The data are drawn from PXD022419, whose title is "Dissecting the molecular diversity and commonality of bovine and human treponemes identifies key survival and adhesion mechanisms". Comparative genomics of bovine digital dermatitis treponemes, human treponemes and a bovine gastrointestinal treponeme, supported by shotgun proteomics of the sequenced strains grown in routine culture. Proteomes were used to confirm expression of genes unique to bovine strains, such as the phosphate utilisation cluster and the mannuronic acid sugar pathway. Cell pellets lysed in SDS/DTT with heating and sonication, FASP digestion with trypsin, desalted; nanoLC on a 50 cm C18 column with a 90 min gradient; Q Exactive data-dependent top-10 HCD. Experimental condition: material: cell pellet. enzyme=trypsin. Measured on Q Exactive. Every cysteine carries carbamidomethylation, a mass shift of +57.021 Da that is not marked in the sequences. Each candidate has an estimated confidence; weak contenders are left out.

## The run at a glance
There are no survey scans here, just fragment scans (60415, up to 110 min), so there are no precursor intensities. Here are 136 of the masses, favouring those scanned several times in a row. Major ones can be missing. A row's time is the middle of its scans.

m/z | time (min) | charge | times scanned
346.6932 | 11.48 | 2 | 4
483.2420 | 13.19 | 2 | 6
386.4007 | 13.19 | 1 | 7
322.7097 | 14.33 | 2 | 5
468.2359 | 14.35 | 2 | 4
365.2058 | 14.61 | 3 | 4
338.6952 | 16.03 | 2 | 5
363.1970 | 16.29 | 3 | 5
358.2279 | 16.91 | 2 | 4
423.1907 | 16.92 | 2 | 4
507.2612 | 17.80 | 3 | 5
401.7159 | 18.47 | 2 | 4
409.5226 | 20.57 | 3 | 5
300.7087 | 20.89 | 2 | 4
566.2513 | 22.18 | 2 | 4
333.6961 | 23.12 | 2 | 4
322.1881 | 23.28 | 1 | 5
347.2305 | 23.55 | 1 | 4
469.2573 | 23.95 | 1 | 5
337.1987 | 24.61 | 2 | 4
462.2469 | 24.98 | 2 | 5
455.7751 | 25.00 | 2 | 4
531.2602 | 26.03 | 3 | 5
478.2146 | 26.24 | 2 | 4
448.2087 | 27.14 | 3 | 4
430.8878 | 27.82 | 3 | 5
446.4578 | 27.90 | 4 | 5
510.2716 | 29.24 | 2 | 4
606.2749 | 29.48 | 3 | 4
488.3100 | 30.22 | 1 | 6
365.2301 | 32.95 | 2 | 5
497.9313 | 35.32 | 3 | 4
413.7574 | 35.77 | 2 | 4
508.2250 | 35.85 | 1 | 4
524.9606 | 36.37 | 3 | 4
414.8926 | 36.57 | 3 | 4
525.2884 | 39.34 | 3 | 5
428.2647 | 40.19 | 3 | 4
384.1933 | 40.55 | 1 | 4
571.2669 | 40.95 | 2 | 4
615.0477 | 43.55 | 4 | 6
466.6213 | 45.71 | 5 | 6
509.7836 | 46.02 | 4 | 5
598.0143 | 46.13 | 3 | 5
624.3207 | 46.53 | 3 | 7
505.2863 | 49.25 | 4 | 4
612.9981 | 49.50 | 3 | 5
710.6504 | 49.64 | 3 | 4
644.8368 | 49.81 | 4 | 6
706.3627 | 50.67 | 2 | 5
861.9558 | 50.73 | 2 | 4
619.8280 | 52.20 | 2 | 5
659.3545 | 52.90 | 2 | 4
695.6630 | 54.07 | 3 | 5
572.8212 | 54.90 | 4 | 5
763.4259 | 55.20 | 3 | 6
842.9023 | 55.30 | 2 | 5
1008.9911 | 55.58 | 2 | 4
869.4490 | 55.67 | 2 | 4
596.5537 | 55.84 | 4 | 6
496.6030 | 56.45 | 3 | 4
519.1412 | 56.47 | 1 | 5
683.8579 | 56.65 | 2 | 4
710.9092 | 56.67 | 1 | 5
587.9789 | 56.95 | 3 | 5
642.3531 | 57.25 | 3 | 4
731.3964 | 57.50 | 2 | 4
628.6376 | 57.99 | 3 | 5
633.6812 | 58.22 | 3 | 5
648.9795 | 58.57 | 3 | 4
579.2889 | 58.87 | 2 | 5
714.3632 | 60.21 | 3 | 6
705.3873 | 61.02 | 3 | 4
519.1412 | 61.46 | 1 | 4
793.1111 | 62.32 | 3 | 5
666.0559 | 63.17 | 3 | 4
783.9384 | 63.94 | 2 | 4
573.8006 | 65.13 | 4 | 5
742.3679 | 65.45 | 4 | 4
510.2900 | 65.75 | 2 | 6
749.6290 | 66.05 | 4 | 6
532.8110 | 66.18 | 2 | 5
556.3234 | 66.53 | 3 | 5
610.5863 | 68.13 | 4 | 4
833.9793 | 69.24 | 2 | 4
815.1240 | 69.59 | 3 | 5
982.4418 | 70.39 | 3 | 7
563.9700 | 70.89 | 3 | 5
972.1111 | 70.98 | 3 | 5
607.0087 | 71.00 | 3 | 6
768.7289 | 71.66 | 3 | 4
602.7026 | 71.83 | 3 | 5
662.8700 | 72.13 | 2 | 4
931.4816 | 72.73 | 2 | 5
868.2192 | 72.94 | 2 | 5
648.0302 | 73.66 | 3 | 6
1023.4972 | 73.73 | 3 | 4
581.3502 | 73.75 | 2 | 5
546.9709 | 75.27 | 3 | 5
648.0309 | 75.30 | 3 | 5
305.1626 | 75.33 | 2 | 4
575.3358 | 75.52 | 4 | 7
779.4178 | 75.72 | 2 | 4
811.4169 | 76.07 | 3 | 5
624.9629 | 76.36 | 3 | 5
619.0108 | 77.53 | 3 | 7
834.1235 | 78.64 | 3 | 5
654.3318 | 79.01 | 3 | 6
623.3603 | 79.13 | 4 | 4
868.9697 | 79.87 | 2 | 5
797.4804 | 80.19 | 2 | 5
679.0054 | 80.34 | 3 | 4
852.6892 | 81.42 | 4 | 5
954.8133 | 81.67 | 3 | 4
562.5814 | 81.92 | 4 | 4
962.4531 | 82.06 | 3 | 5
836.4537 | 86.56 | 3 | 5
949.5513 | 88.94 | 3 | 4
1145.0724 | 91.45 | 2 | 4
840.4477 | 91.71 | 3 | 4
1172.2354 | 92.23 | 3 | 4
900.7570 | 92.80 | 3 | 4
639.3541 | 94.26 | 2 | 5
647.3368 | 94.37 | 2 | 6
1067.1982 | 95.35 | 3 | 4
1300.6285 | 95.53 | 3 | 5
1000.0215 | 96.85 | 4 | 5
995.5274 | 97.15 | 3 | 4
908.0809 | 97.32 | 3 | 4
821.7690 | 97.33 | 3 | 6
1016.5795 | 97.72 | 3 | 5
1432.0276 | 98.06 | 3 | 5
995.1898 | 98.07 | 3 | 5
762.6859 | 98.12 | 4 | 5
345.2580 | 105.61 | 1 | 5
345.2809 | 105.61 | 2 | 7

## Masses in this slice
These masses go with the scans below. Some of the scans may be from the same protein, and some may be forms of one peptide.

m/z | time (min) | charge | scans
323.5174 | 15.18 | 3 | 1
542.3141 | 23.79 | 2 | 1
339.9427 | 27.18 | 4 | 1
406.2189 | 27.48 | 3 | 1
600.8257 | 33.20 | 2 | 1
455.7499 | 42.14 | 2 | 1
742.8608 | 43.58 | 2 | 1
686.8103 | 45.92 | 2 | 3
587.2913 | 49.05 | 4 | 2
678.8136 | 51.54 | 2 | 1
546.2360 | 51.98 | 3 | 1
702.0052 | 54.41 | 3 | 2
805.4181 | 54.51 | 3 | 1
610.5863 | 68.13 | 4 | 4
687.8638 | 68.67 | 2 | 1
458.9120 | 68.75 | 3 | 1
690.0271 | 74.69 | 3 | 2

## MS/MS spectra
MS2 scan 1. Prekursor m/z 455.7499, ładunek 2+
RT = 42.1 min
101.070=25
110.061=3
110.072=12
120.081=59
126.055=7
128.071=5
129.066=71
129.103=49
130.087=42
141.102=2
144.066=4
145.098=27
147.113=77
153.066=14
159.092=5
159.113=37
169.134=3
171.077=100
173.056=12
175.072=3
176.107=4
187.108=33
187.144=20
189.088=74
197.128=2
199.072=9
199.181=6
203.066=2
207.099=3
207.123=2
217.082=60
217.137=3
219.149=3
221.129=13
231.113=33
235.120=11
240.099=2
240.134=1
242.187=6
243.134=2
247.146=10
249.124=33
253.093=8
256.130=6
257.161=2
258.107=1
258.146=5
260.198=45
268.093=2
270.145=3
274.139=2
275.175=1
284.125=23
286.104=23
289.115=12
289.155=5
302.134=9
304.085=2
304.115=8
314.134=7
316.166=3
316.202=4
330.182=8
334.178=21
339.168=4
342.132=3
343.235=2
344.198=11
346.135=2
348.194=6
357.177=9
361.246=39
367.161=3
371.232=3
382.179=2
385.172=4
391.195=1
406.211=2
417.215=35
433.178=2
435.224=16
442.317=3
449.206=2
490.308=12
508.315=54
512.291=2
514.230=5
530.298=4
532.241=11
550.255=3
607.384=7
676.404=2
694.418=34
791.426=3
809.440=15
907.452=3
Peak labels: y1 (147.113) | y2 (260.198) | y3 (361.246) | y4 (508.315) | y5 (607.384) | y6 (694.418) | y7 (809.440) | b2 (217.082) | b3 (304.115) | b5 (550.255) | y1-H2O (129.103) | y1-NH3 (130.087) | y2-H2O (242.187) | y3-H2O (343.235) | y4-H2O (490.308) | y6-H2O (676.404) | y7-H2O (791.426) | b2-H2O (199.072) | b3-H2O (286.104) | b4-H2O (385.172) | b5-H2O (532.241) | a2 (189.088) | internal SV-CO (159.113) | internal DS-CO (175.072) | internal SV (187.108) | internal DS (203.066) | internal VF-CO (219.149) | internal FT-CO (221.129) | internal FT-H2O (231.113) | internal VF (247.146) | internal FT (249.124) | internal DSV-H2O (284.125) | internal DSV (302.134) | internal SVF-H2O (316.166) | internal VFT-H2O (330.182) | internal SVF (334.178) | internal VFT (348.194) | internal SVFT (435.224) | internal DSVF (449.206) | immonium F (120.081)
Peptide call: TDSVFTIK (confident)

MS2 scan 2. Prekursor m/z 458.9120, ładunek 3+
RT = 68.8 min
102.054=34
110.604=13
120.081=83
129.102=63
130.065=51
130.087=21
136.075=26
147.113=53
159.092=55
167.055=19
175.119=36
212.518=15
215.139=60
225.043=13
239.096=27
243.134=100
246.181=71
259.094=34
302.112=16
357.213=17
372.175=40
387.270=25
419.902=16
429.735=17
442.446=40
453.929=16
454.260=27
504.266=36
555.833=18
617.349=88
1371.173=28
Peak labels: y1 (147.113) | y2 (246.181) | y4 (504.266) | y5 (617.349) | b2 (243.134) | y1-H2O (129.102) | y1-NH3 (130.087) | y3-H2O (357.213) | a2 (215.139) | internal EE (259.094) | internal WD (302.112) | internal IEE (372.175) | immonium E (102.054) | immonium W (159.092)
Peptide call: IEWDTIIEEVK (confident)

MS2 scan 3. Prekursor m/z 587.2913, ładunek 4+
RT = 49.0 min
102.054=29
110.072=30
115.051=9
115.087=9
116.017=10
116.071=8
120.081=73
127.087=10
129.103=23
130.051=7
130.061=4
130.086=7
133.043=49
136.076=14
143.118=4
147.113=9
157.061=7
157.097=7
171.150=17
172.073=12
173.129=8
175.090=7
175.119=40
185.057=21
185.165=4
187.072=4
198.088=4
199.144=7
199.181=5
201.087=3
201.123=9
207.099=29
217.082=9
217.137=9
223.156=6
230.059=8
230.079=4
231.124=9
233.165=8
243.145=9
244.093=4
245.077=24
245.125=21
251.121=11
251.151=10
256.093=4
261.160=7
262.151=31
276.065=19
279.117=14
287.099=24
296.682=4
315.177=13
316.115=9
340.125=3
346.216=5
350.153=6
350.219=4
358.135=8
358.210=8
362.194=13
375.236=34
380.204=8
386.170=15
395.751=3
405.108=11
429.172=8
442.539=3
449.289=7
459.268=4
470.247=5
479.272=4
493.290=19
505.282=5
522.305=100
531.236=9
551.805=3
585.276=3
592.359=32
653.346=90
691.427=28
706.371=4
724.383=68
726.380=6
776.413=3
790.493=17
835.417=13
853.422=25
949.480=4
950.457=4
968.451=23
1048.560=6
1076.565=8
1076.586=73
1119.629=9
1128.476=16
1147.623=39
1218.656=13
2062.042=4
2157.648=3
Peak labels: y1 (175.119) | y2 (262.151) | y3 (375.236) | y4 (522.305) | y5 (653.346) | y6 (724.383) | y7 (853.422) | y8 (968.451) | y9 (1128.476) | b2 (243.145) | b3 (380.204) | b4 (493.290) | b5 (592.359) | b5++ (296.682) | b6 (691.427) | b6++ (346.216) | b7 (790.493) | b7++ (395.751) | b11 (1076.586) | b12 (1147.623) | b13 (1218.656) | y2-NH3 (245.125) | y3-NH3 (358.210) | y4-NH3 (505.282) | y6-H2O (706.371) | y7-H2O (835.417) | b3-H2O (362.194) | a12 (1119.629) | internal GG (115.051) | internal VG-CO (129.103) | internal VG (157.097) | internal VV-CO (171.150) | internal GGG (172.073) | internal LS-CO (173.129) | internal DA (187.072) | internal VV (199.144) | internal EA (201.087) | internal LS (201.123) | internal DE-CO (217.082) | internal HI-CO (223.156) | internal GGD (230.079) | internal FL-CO (233.165) | internal GDA (244.093) | internal DE (245.077) | internal MF-CO (251.121) | internal HI (251.151) | internal FL (261.160) | internal CD (276.065) | internal MF (279.117) | internal GGGD (287.099) | internal DEA (316.115) | internal AMF (350.153) | internal HIV (350.219) | internal CDE (405.108) | internal HIVV (449.289) | immonium E (102.054) | immonium H (110.072) | immonium F (120.081) | immonium C(cam) (133.043)
Peptide call: NKHIVVVGGGDAACDEAMFLSR (confident)

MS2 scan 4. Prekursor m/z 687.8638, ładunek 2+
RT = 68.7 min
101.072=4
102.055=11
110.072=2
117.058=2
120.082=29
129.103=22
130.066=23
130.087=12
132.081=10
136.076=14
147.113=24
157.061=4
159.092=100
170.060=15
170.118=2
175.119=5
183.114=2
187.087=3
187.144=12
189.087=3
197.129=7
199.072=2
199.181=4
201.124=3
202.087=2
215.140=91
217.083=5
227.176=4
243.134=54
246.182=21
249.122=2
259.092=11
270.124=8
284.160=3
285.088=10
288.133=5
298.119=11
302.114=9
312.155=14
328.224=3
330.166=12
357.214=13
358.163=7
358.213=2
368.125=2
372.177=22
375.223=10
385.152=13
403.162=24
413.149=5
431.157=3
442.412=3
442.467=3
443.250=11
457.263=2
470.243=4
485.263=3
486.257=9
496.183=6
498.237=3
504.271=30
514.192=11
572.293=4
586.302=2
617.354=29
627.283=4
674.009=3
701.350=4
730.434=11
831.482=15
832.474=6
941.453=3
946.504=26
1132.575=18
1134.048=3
Same neutral mass as scan 2, at another charge and at about the same time. Recurring here: scan 2's b2, y1, y2, y4 and y5.
Peak labels: y1 (147.113) | y2 (246.182) | y3 (375.223) | y4 (504.271) | y5 (617.354) | y6 (730.434) | y7 (831.482) | y8 (946.504) | y9 (1132.575) | b2 (243.134) | y1-H2O (129.103) | y1-NH3 (130.087) | y3-H2O (357.214) | y4-H2O (486.257) | b5-H2O (627.283) | a2 (215.140) | internal DT-CO (189.087) | internal DT-H2O (199.072) | internal II-CO (199.181) | internal DT (217.083) | internal II (227.176) | internal EE (259.092) | internal WD (302.114) | internal DTI-H2O (312.155) | internal TII (328.224) | internal DTI (330.166) | internal EEV (358.163) | internal IEE (372.177) | internal WDT-H2O (385.152) | internal WDT (403.162) | internal EWD-H2O (413.149) | internal EWD (431.157) | internal DTII (443.250) | internal TIIE (457.263) | internal IIEE (485.263) | immonium E (102.055) | immonium W (159.092)
Peptide call: IEWDTIIEEVK (confident)

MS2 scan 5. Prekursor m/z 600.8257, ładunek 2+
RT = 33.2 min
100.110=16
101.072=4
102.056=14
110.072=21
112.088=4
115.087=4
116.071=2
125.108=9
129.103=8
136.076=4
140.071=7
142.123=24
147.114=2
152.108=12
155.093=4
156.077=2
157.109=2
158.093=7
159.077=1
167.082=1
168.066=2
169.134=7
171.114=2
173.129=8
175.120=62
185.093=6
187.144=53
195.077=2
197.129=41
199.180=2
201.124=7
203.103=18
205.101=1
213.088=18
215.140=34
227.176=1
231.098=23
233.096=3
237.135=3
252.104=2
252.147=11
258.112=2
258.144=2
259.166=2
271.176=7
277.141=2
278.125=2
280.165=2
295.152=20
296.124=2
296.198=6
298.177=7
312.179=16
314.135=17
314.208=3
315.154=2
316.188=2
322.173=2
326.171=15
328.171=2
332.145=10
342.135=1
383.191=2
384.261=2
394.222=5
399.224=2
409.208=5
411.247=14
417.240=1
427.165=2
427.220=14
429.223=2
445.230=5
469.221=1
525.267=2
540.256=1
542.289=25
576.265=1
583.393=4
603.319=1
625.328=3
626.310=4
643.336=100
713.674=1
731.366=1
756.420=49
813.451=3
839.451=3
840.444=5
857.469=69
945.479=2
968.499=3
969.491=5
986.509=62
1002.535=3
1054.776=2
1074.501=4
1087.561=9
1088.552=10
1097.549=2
Peak labels: y1 (175.120) | y2 (312.179) | y3 (411.247) | y4 (542.289) | y5 (643.336) | y5++ (322.173) | y6 (756.420) | y7 (857.469) | y8 (986.509) | y9 (1087.561) | b2 (215.140) | b4 (445.230) | y1-H2O (157.109) | y1-NH3 (158.093) | y2-NH3 (295.152) | y3-NH3 (394.222) | y4-NH3 (525.267) | y5-H2O (625.328) | y5-NH3 (626.310) | y7-H2O (839.451) | y7-NH3 (840.444) | y8-H2O (968.499) | y8-NH3 (969.491) | b2-H2O (197.129) | b3-H2O (326.171) | b4-H2O (427.220) | a2 (187.144) | a3 (316.188) | internal TE-CO (203.103) | internal TM-CO (205.101) | internal TE-H2O (213.088) | internal TE (231.098) | internal TM (233.096) | internal VH (237.135) | internal TET-H2O (314.135) | internal TET (332.145) | internal TMVH (469.221) | immonium E (102.056) | immonium H (110.072) | immonium R-NH3 (112.088)
Peptide call: LTETITMVHR (confident)

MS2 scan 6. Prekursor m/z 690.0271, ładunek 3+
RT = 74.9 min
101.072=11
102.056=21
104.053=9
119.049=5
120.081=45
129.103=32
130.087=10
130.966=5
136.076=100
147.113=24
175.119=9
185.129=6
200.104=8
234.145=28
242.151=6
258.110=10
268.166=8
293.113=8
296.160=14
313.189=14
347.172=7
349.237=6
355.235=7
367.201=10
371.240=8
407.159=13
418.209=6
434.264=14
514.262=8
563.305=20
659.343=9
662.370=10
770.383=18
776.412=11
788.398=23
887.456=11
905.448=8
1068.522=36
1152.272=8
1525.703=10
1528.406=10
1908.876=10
Peak labels: y1 (147.113) | y2 (234.145) | y4 (434.264) | y5 (563.305) | y6 (662.370) | y7 (776.412) | y8 (905.448) | y9 (1068.522) | b2 (200.104) | b3 (313.189) | b7 (659.343) | b8 (788.398) | y1-H2O (129.103) | y1-NH3 (130.087) | y8-H2O (887.456) | b3-NH3 (296.160) | b4-NH3 (367.201) | b5-NH3 (514.262) | b8-H2O (770.383) | a1 (101.072) | internal AI (185.129) | internal GAE (258.110) | internal YE (293.113) | internal AFGA (347.172) | internal YEN (407.159) | immonium E (102.056) | immonium F (120.081) | immonium Y (136.076)
Peptide call: QAIAFGAEIVYENVESLSK (confident)

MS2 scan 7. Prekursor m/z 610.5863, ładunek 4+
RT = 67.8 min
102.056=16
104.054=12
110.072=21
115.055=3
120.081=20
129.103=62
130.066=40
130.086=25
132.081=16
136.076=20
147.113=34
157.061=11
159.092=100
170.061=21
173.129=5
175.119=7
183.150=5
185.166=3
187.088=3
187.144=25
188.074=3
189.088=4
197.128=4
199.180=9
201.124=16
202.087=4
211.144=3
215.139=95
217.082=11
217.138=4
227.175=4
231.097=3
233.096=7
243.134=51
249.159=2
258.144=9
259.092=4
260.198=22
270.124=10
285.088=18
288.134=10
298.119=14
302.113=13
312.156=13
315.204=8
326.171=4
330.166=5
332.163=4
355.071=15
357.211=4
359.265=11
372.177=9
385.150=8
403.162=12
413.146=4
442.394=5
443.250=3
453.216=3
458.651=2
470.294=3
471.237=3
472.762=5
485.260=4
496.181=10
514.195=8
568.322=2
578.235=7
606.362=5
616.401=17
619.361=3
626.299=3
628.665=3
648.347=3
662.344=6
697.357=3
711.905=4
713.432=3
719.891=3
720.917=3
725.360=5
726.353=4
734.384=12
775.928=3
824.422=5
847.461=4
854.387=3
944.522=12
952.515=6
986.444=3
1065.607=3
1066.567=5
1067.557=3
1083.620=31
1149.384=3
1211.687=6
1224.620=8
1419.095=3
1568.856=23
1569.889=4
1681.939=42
Relative to scan 2, the neutral mass is about 1064.60 Da heavier. Shared peaks include that scan's b2 and y1. Shifted by that mass: scan 2's y4 to 1568.856 (y15 here), y5 to 1681.939 (y16 here).
Peak labels: y1 (147.113) | y2 (260.198) | y3 (359.265) | y6 (616.401) | y9++ (470.294) | y11 (1083.620) | y12 (1211.687) | y12++ (606.362) | y15 (1568.856) | y16 (1681.939) | b2 (243.134) | y1-H2O (129.103) | y1-NH3 (130.086) | y11-H2O (1065.607) | y14-NH3++ (711.905) | y15-H2O++ (775.928) | a2 (215.139) | internal VT-CO (173.129) | internal DT-CO (189.088) | internal II-CO (199.180) | internal VT (201.124) | internal DT (217.082) | internal II (227.175) | internal EE-CO (231.097) | internal VTG (258.144) | internal EE (259.092) | internal WD (302.113) | internal DTI-H2O (312.156) | internal DTI (330.166) | internal EVK (357.211) | internal IEE (372.177) | internal WDT-H2O (385.150) | internal WDT (403.162) | internal DTII (443.250) | internal IIEE (485.260) | immonium E (102.056) | immonium H (110.072) | immonium W (159.092)
Peptide call: IEWDTIIEEVKGSSHVTGVVLK (probable)

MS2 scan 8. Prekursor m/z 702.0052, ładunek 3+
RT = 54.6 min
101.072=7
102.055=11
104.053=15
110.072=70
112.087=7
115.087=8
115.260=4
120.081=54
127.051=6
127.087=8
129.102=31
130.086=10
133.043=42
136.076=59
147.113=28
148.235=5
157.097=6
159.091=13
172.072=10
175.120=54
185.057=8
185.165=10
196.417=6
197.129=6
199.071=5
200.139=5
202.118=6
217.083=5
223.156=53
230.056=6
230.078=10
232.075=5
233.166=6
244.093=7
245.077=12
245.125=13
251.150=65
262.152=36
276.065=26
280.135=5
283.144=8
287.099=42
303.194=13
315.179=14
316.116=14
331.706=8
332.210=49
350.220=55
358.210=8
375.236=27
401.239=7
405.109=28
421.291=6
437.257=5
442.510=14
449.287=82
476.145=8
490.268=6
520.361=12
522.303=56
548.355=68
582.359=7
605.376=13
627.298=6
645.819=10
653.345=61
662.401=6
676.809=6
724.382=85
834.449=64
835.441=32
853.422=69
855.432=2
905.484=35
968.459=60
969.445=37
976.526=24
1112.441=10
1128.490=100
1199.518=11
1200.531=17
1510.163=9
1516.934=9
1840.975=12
Against scan 3, the neutral mass is about 242.14 Da lighter. The peaks in common include that scan's y2, y3, y4, y5, y6, y7, y8 and y9. Shifted by that mass: that scan's b4 to 251.150 (b2 here), b5 to 350.220 (b3 here), b6 to 449.287 (b4 here), b7 to 548.355 (b5 here), b11 to 834.449 (b9 here).
Peak labels: y1 (175.120) | y2 (262.152) | y3 (375.236) | y4 (522.303) | y5 (653.345) | y6 (724.382) | y7 (853.422) | y8 (968.459) | y9 (1128.490) | y10 (1199.518) | b2 (251.150) | b3 (350.220) | b4 (449.287) | b5 (548.355) | b6 (605.376) | b6++ (303.194) | b7 (662.401) | b7++ (331.706) | b9 (834.449) | b10 (905.484) | b11 (976.526) | y2-NH3 (245.125) | y3-NH3 (358.210) | b3-H2O (332.210) | a2 (223.156) | a4 (421.291) | a5 (520.361) | internal VG-CO (129.102) | internal VG (157.097) | internal GGG (172.072) | internal DE-CO (217.083) | internal GGD (230.078) | internal AC (232.075) | internal GDA (244.093) | internal DE (245.077) | internal CD (276.065) | internal GGGD (287.099) | internal DEA (316.116) | internal CDE (405.109) | internal ACDE (476.145) | immonium E (102.055) | immonium M (104.053) | immonium H (110.072) | immonium R-NH3 (112.087) | immonium F (120.081) | immonium C(cam) (133.043)
Peptide call: HIVVVGGGDAACDEAMFLSR (confident)

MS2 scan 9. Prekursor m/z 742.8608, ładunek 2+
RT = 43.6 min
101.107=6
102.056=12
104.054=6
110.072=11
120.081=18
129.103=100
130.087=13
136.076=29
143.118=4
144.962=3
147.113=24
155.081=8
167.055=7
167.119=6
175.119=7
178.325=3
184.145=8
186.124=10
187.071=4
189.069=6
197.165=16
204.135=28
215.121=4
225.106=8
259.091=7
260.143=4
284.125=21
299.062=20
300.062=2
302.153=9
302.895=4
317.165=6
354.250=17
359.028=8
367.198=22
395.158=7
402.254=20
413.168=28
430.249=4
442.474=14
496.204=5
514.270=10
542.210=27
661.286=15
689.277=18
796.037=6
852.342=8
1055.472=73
Peak labels: y1 (147.113) | y2 (204.135) | y3 (367.198) | y4 (514.270) | y9 (1055.472) | b2 (260.143) | b3 (317.165) | b4 (430.249) | y1-H2O (129.103) | y1-NH3 (130.087) | y2-H2O (186.124) | a1 (101.107) | a4 (402.254) | internal PGE (284.125) | internal MGI (302.153) | internal PGEE (413.168) | internal PGEEE (542.210) | internal PGEEEF (689.277) | immonium E (102.056) | immonium M (104.054) | immonium F (120.081) | immonium Y (136.076)
Peptide call: KMGIPGEEEFYGK (confident)

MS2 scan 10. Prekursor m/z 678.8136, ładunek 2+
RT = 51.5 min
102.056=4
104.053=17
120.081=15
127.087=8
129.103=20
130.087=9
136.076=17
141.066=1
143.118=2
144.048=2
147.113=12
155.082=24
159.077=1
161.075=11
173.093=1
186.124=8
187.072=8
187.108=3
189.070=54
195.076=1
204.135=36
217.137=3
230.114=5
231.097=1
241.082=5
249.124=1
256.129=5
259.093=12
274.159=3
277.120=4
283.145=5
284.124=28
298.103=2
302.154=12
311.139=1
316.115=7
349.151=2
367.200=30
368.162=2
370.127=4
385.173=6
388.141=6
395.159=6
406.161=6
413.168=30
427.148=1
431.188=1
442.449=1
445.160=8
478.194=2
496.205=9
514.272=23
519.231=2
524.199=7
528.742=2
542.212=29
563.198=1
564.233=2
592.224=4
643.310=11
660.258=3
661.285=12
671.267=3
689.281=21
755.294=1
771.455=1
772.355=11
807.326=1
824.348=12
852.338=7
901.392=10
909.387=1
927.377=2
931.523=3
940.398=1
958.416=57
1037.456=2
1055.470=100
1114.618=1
Relative to scan 9, the neutral mass is about 128.09 Da lighter. Recurring here: that scan's y1, y2, y3, y4 and y9. Shifted by that mass: that scan's b3 to 189.070 (b2 here), b4 to 302.154 (b3 here).
Peak labels: y1 (147.113) | y2 (204.135) | y3 (367.200) | y4 (514.272) | y5 (643.310) | y6 (772.355) | y7 (901.392) | y8 (958.416) | y9 (1055.470) | b2 (189.070) | b3 (302.154) | y1-H2O (129.103) | y1-NH3 (130.087) | y2-H2O (186.124) | y2-NH3 (187.108) | y9-H2O (1037.456) | y9-H2O++ (519.231) | a2 (161.075) | a3 (274.159) | internal PG-CO (127.087) | internal PG (155.082) | internal GE-CO (159.077) | internal GE (187.072) | internal EE-CO (231.097) | internal EE-H2O (241.082) | internal EF-CO (249.124) | internal EE (259.093) | internal EF (277.120) | internal FY-CO (283.145) | internal PGE (284.124) | internal GEE-H2O (298.103) | internal FY (311.139) | internal GEE (316.115) | internal FYG (368.162) | internal EEF (406.161) | internal PGEE (413.168) | internal GEEE (445.160) | internal PGEEE (542.212) | internal PGEEEF (689.281) | immonium E (102.056) | immonium M (104.053) | immonium F (120.081) | immonium Y (136.076)
Peptide call: MGIPGEEEFYGK (confident)

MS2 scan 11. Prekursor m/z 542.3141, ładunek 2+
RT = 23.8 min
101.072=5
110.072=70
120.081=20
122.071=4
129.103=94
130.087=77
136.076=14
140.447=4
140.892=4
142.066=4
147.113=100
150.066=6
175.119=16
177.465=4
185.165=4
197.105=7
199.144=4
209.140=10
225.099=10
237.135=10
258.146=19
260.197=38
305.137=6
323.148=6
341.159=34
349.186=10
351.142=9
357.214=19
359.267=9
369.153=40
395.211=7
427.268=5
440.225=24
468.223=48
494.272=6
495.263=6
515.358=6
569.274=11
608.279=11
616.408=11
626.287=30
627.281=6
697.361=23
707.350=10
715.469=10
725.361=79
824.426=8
Against scan 7, this peptide measures about 1355.70 Da lighter. Shared peaks include that scan's y1, y2, y3 and y6.
Peak labels: y1 (147.113) | y2 (260.197) | y3 (359.267) | y5 (515.358) | y6 (616.408) | y7 (715.469) | b4 (369.153) | b5 (468.223) | b6 (569.274) | b7 (626.287) | b8 (725.361) | b9 (824.426) | y1-H2O (129.103) | y1-NH3 (130.087) | b4-H2O (351.142) | b7-H2O (608.279) | b8-H2O (707.350) | a4 (341.159) | a5 (440.225) | a8 (697.361) | internal SH-CO (197.105) | internal VV (199.144) | internal HV-CO (209.140) | internal SH (225.099) | internal HV (237.135) | internal VTG (258.146) | internal VTGV (357.214) | immonium H (110.072)
Peptide call: GSSHVTGVVLK (confident)

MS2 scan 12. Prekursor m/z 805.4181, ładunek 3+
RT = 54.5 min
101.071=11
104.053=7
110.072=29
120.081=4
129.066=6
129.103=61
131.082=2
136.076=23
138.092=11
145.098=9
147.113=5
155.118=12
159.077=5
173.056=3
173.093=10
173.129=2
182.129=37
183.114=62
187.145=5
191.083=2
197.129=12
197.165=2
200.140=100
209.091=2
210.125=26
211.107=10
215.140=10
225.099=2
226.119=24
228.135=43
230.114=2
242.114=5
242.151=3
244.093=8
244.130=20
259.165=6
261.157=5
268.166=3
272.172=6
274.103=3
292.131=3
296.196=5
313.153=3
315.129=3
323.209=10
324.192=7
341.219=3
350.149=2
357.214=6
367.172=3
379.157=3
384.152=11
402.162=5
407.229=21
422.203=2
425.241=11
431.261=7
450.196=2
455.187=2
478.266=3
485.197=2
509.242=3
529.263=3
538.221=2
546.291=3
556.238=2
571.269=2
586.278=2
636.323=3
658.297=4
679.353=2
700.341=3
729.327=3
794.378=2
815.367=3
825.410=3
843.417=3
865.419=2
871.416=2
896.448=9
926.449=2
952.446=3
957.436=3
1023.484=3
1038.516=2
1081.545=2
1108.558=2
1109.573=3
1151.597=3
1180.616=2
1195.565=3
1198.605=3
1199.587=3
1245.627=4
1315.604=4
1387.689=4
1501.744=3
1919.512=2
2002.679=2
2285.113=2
Peak labels: y4 (431.261) | y5 (546.291) | y11 (1108.558) | y12 (1245.627) | y14 (1387.689) | b2 (228.135) | b3 (341.219) | b9 (843.417) | y2-NH3 (173.056) | y5-NH3 (529.263) | b2-H2O (210.125) | b2-NH3 (211.107) | b3-H2O (323.209) | b3-NH3 (324.192) | b4-NH3 (425.241) | b9-H2O (825.410) | b10-H2O (896.448) | b12-NH3 (1081.545) | b13-H2O (1151.597) | b20-NH3++ (926.449) | a1 (101.071) | a2 (200.140) | internal ASA (230.114) | internal GAI (242.151) | internal ADG (244.093) | internal SAD (274.103) | internal AGY (292.131) | internal ADGA (315.129) | internal IDK (357.214) | internal AAHS (367.172) | immonium H (110.072) | immonium Y (136.076)
Peptide call: QVITASADGAIAAHSAAGYIDKLNG (probable)

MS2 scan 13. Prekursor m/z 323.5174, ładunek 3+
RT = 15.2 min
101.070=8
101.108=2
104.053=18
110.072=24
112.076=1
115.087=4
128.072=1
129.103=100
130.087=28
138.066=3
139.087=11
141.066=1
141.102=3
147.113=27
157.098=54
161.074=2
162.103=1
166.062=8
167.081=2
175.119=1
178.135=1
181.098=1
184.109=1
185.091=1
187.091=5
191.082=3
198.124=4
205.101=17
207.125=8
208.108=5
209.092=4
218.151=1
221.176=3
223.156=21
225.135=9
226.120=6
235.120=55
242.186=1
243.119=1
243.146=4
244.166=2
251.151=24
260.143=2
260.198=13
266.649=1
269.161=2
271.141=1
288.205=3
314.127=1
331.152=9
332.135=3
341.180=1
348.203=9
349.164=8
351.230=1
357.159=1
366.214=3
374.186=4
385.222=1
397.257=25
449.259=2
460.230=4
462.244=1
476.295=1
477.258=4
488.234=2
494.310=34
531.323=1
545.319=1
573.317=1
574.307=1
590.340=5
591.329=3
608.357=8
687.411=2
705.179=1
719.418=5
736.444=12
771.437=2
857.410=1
Peak labels: y1 (147.113) | y2 (260.198) | y3 (397.257) | y4 (494.310) | y5 (608.357) | y6 (736.444) | b3++ (181.098) | y1-H2O (129.103) | y1-NH3 (130.087) | y2-H2O (242.186) | y4-H2O (476.295) | y5-NH3 (591.329) | y6-NH3 (719.418) | a2 (205.101) | internal PHI (348.203) | internal NPH (349.164) | internal MKN (374.186) | internal NPHI (462.244) | internal KNPH (477.258) | immonium K (101.108) | immonium M (104.053) | immonium H (110.072)
Peptide call: TMKNPHIK (confident)

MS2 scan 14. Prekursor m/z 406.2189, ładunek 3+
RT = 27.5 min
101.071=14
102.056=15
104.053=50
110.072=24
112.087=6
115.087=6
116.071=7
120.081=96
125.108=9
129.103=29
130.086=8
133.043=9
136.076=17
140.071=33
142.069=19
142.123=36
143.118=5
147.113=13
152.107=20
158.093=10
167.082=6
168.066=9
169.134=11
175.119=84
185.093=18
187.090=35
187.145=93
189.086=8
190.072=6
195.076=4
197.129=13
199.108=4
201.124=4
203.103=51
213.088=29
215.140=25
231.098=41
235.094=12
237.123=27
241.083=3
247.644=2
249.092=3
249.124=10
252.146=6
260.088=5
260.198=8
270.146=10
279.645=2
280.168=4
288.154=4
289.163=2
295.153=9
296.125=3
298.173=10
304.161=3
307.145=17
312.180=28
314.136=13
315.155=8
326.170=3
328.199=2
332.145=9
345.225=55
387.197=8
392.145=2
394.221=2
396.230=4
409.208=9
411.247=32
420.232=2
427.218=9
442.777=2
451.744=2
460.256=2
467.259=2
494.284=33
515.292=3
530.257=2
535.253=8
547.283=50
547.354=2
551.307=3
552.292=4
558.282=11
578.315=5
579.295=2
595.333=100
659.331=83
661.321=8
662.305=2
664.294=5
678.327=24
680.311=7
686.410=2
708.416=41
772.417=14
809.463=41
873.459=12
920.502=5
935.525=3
Compared with scan 5, this peptide measures about 16.00 Da heavier. Recurring here: scan 5's b2, y1, y2 and y3. Shifted by that mass: scan 5's y4 to 558.282, y5 to 659.331, y6 to 772.417, y7 to 873.459.
Peak labels: y1 (175.119) | y2 (312.180) | y3 (411.247) | y4 (558.282) | y4++ (279.645) | y5 (659.331) | y6 (772.417) | y7 (873.459) | b2 (215.140) | y1-NH3 (158.093) | y2-NH3 (295.153) | y3-NH3 (394.221) | y4-CH4SO (494.284) | y4-CH4SO++ (247.644) | y5-CH4SO (595.333) | y6-CH4SO (708.416) | y7-CH4SO (809.463) | b2-H2O (197.129) | b3-H2O (326.170) | b4-H2O (427.218) | a2 (187.145) | internal TET-H2O (314.136) | internal TET (332.145) | immonium E (102.056) | immonium M (104.053) | immonium H (110.072) | immonium R-NH3 (112.087)
Peptide call: LTETITM[Oxidation]VHR (confident)
Probable co-eluting peptide: MMSDGLR [z=2] - y3 (345.225) | y4 (460.256) | y5 (547.283) | y6 (678.327)

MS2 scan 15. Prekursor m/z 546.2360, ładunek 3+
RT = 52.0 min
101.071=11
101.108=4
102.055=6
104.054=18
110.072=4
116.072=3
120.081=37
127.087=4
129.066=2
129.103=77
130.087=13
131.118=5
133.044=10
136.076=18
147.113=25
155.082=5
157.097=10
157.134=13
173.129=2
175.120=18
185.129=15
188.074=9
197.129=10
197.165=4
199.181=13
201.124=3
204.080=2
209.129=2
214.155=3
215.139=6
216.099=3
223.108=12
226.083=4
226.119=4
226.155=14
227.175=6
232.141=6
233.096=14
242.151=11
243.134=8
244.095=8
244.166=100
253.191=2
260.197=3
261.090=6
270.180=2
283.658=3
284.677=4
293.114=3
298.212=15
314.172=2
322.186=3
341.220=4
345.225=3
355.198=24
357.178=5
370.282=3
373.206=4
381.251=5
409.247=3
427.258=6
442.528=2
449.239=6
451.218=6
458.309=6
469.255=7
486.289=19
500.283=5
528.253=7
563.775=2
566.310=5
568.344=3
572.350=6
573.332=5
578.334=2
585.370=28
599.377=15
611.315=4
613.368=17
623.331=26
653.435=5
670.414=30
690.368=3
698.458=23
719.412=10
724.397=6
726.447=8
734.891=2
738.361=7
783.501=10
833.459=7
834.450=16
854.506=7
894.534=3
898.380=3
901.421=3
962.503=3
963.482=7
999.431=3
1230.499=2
Peak labels: y1 (175.120) | y2 (322.186) | y3 (469.255) | y4 (566.310) | y4++ (283.658) | y5 (623.331) | y6 (738.361) | y7 (898.380) | y8 (999.431) | y10 (1230.499) | b2 (157.097) | b3-H2O (226.119) | a2 (129.103) | immonium F (120.081) | immonium C(cam) (133.044) | immonium Y (136.076)
Peptide call: GVSYCATCDGPFFR (confident)
Probable co-eluting peptide: KKNEILQLAILEPK [z=3] - y1 (147.113) | y2 (244.166) | y3 (373.206) | y4 (486.289) | b4 (500.283) | y5 (599.377) | b5 (613.368) | y6 (670.414) | b6 (726.447) | y7 (783.501) | b7 (854.506)

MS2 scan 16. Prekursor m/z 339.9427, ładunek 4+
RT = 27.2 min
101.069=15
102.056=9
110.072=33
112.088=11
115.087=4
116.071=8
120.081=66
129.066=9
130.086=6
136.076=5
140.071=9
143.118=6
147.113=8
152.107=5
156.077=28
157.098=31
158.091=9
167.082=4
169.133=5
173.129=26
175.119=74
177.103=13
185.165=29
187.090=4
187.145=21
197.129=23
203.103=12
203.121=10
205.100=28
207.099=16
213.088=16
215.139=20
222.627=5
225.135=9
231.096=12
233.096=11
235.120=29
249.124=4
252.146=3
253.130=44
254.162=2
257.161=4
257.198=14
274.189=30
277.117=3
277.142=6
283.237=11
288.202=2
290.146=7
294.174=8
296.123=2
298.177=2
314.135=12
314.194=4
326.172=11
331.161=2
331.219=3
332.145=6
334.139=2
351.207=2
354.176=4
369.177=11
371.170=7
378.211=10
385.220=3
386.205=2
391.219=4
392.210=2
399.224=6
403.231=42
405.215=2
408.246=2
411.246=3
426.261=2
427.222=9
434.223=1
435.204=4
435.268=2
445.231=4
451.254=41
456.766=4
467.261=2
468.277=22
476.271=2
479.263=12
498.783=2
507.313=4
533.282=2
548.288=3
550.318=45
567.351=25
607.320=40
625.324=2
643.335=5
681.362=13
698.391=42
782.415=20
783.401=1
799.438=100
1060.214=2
Compared with scan 5, the neutral mass is about 156.10 Da heavier. The peaks in common include that scan's b2, b4 and y1. Shifted by that mass: that scan's y2 to 468.277 (y3 here), y3 to 567.351 (y4 here), y4 to 698.391 (y5 here), y5 to 799.438 (y6 here).
Peak labels: y1 (175.119) | y2 (331.219) | y3 (468.277) | y4 (567.351) | y5 (698.391) | y6 (799.438) | y7++ (456.766) | b2 (215.139) | b4 (445.231) | y1-NH3 (158.091) | y2-NH3 (314.194) | y3-NH3 (451.254) | y4-NH3 (550.318) | y5-NH3 (681.362) | y6-NH3 (782.415) | y6-H2O++ (391.219) | b2-H2O (197.129) | b3-H2O (326.172) | b4-H2O (427.222) | a2 (187.145) | internal TE-CO (203.103) | internal TM-CO (205.100) | internal TE-H2O (213.088) | internal TE (231.096) | internal TM (233.096) | internal TET-H2O (314.135) | internal TET (332.145) | immonium E (102.056) | immonium H (110.072) | immonium R-NH3 (112.088)
Peptide call: LTETITMVHRR (confident)

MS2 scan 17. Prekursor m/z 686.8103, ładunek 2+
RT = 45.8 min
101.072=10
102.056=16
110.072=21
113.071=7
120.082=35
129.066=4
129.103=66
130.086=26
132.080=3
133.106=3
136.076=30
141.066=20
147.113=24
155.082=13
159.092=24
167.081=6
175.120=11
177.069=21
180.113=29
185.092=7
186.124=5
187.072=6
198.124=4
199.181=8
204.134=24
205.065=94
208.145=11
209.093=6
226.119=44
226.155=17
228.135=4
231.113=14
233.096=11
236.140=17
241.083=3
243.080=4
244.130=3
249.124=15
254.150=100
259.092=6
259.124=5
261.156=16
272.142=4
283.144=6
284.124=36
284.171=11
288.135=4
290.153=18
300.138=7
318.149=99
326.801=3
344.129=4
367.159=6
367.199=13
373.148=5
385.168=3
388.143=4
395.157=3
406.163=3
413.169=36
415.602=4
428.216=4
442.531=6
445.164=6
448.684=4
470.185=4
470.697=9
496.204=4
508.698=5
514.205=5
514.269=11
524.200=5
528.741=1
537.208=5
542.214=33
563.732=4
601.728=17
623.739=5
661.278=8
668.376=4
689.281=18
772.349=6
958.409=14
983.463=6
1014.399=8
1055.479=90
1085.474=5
Against scan 10, this peptide measures about 15.99 Da heavier. The peaks in common include that scan's y1, y2, y3, y4, y6, y8 and y9. Shifted by that mass: that scan's b2 to 205.065, b3 to 318.149.
Peak labels: y1 (147.113) | y2 (204.134) | y3 (367.199) | y4 (514.269) | y6 (772.349) | y8 (958.409) | y9 (1055.479) | b2 (205.065) | b3 (318.149) | y1-H2O (129.103) | y1-NH3 (130.086) | y2-H2O (186.124) | b2-CH4SO (141.066) | b3-CH4SO (254.150) | b3-H2O (300.138) | a2 (177.069) | a3 (290.153) | internal PGE (284.124) | internal EEF (406.163) | internal PGEE (413.169) | internal PGEEE (542.214) | internal PGEEEF (689.281) | immonium E (102.056) | immonium F (120.082) | immonium Y (136.076)
Peptide call: M[Oxidation]GIPGEEEFYGK (confident)

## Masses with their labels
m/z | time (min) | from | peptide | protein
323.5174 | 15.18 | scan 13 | TMKNPHIK | trxB
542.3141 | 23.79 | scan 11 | GSSHVTGVVLK | trxB
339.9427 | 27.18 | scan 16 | LTETITMVHRR | trxB
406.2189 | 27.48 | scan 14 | LTETITM[Oxidation]VHR | trxB
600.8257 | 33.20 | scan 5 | LTETITMVHR | trxB
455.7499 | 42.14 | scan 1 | TDSVFTIK | trxB
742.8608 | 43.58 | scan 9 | KMGIPGEEEFYGK | trxB
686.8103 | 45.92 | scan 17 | M[Oxidation]GIPGEEEFYGK | trxB
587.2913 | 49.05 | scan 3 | NKHIVVVGGGDAACDEAMFLSR | trxB
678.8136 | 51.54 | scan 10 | MGIPGEEEFYGK | trxB
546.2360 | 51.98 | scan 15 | GVSYCATCDGPFFR | trxB
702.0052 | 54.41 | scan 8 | HIVVVGGGDAACDEAMFLSR | trxB
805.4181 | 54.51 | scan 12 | QVITASADGAIAAHSAAGYIDKLNG | trxB
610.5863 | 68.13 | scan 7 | IEWDTIIEEVKGSSHVTGVVLK | trxB
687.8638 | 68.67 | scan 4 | IEWDTIIEEVK | trxB
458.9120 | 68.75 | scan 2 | IEWDTIIEEVK | trxB
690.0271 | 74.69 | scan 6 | QAIAFGAEIVYENVESLSK | trxB

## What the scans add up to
- Scans 1, 2, 3, 4, 5, 6, 7, 8, 9, 10, 11, 12, 13, 14, 15, 16 and 17: 14 peptides of Thioredoxin reductase (trxB, A0A0B7GWQ5, Treponema phagedenis). These scans cover residues 70-96, 117-176, 189-218 and 283-307 of its 307 residues.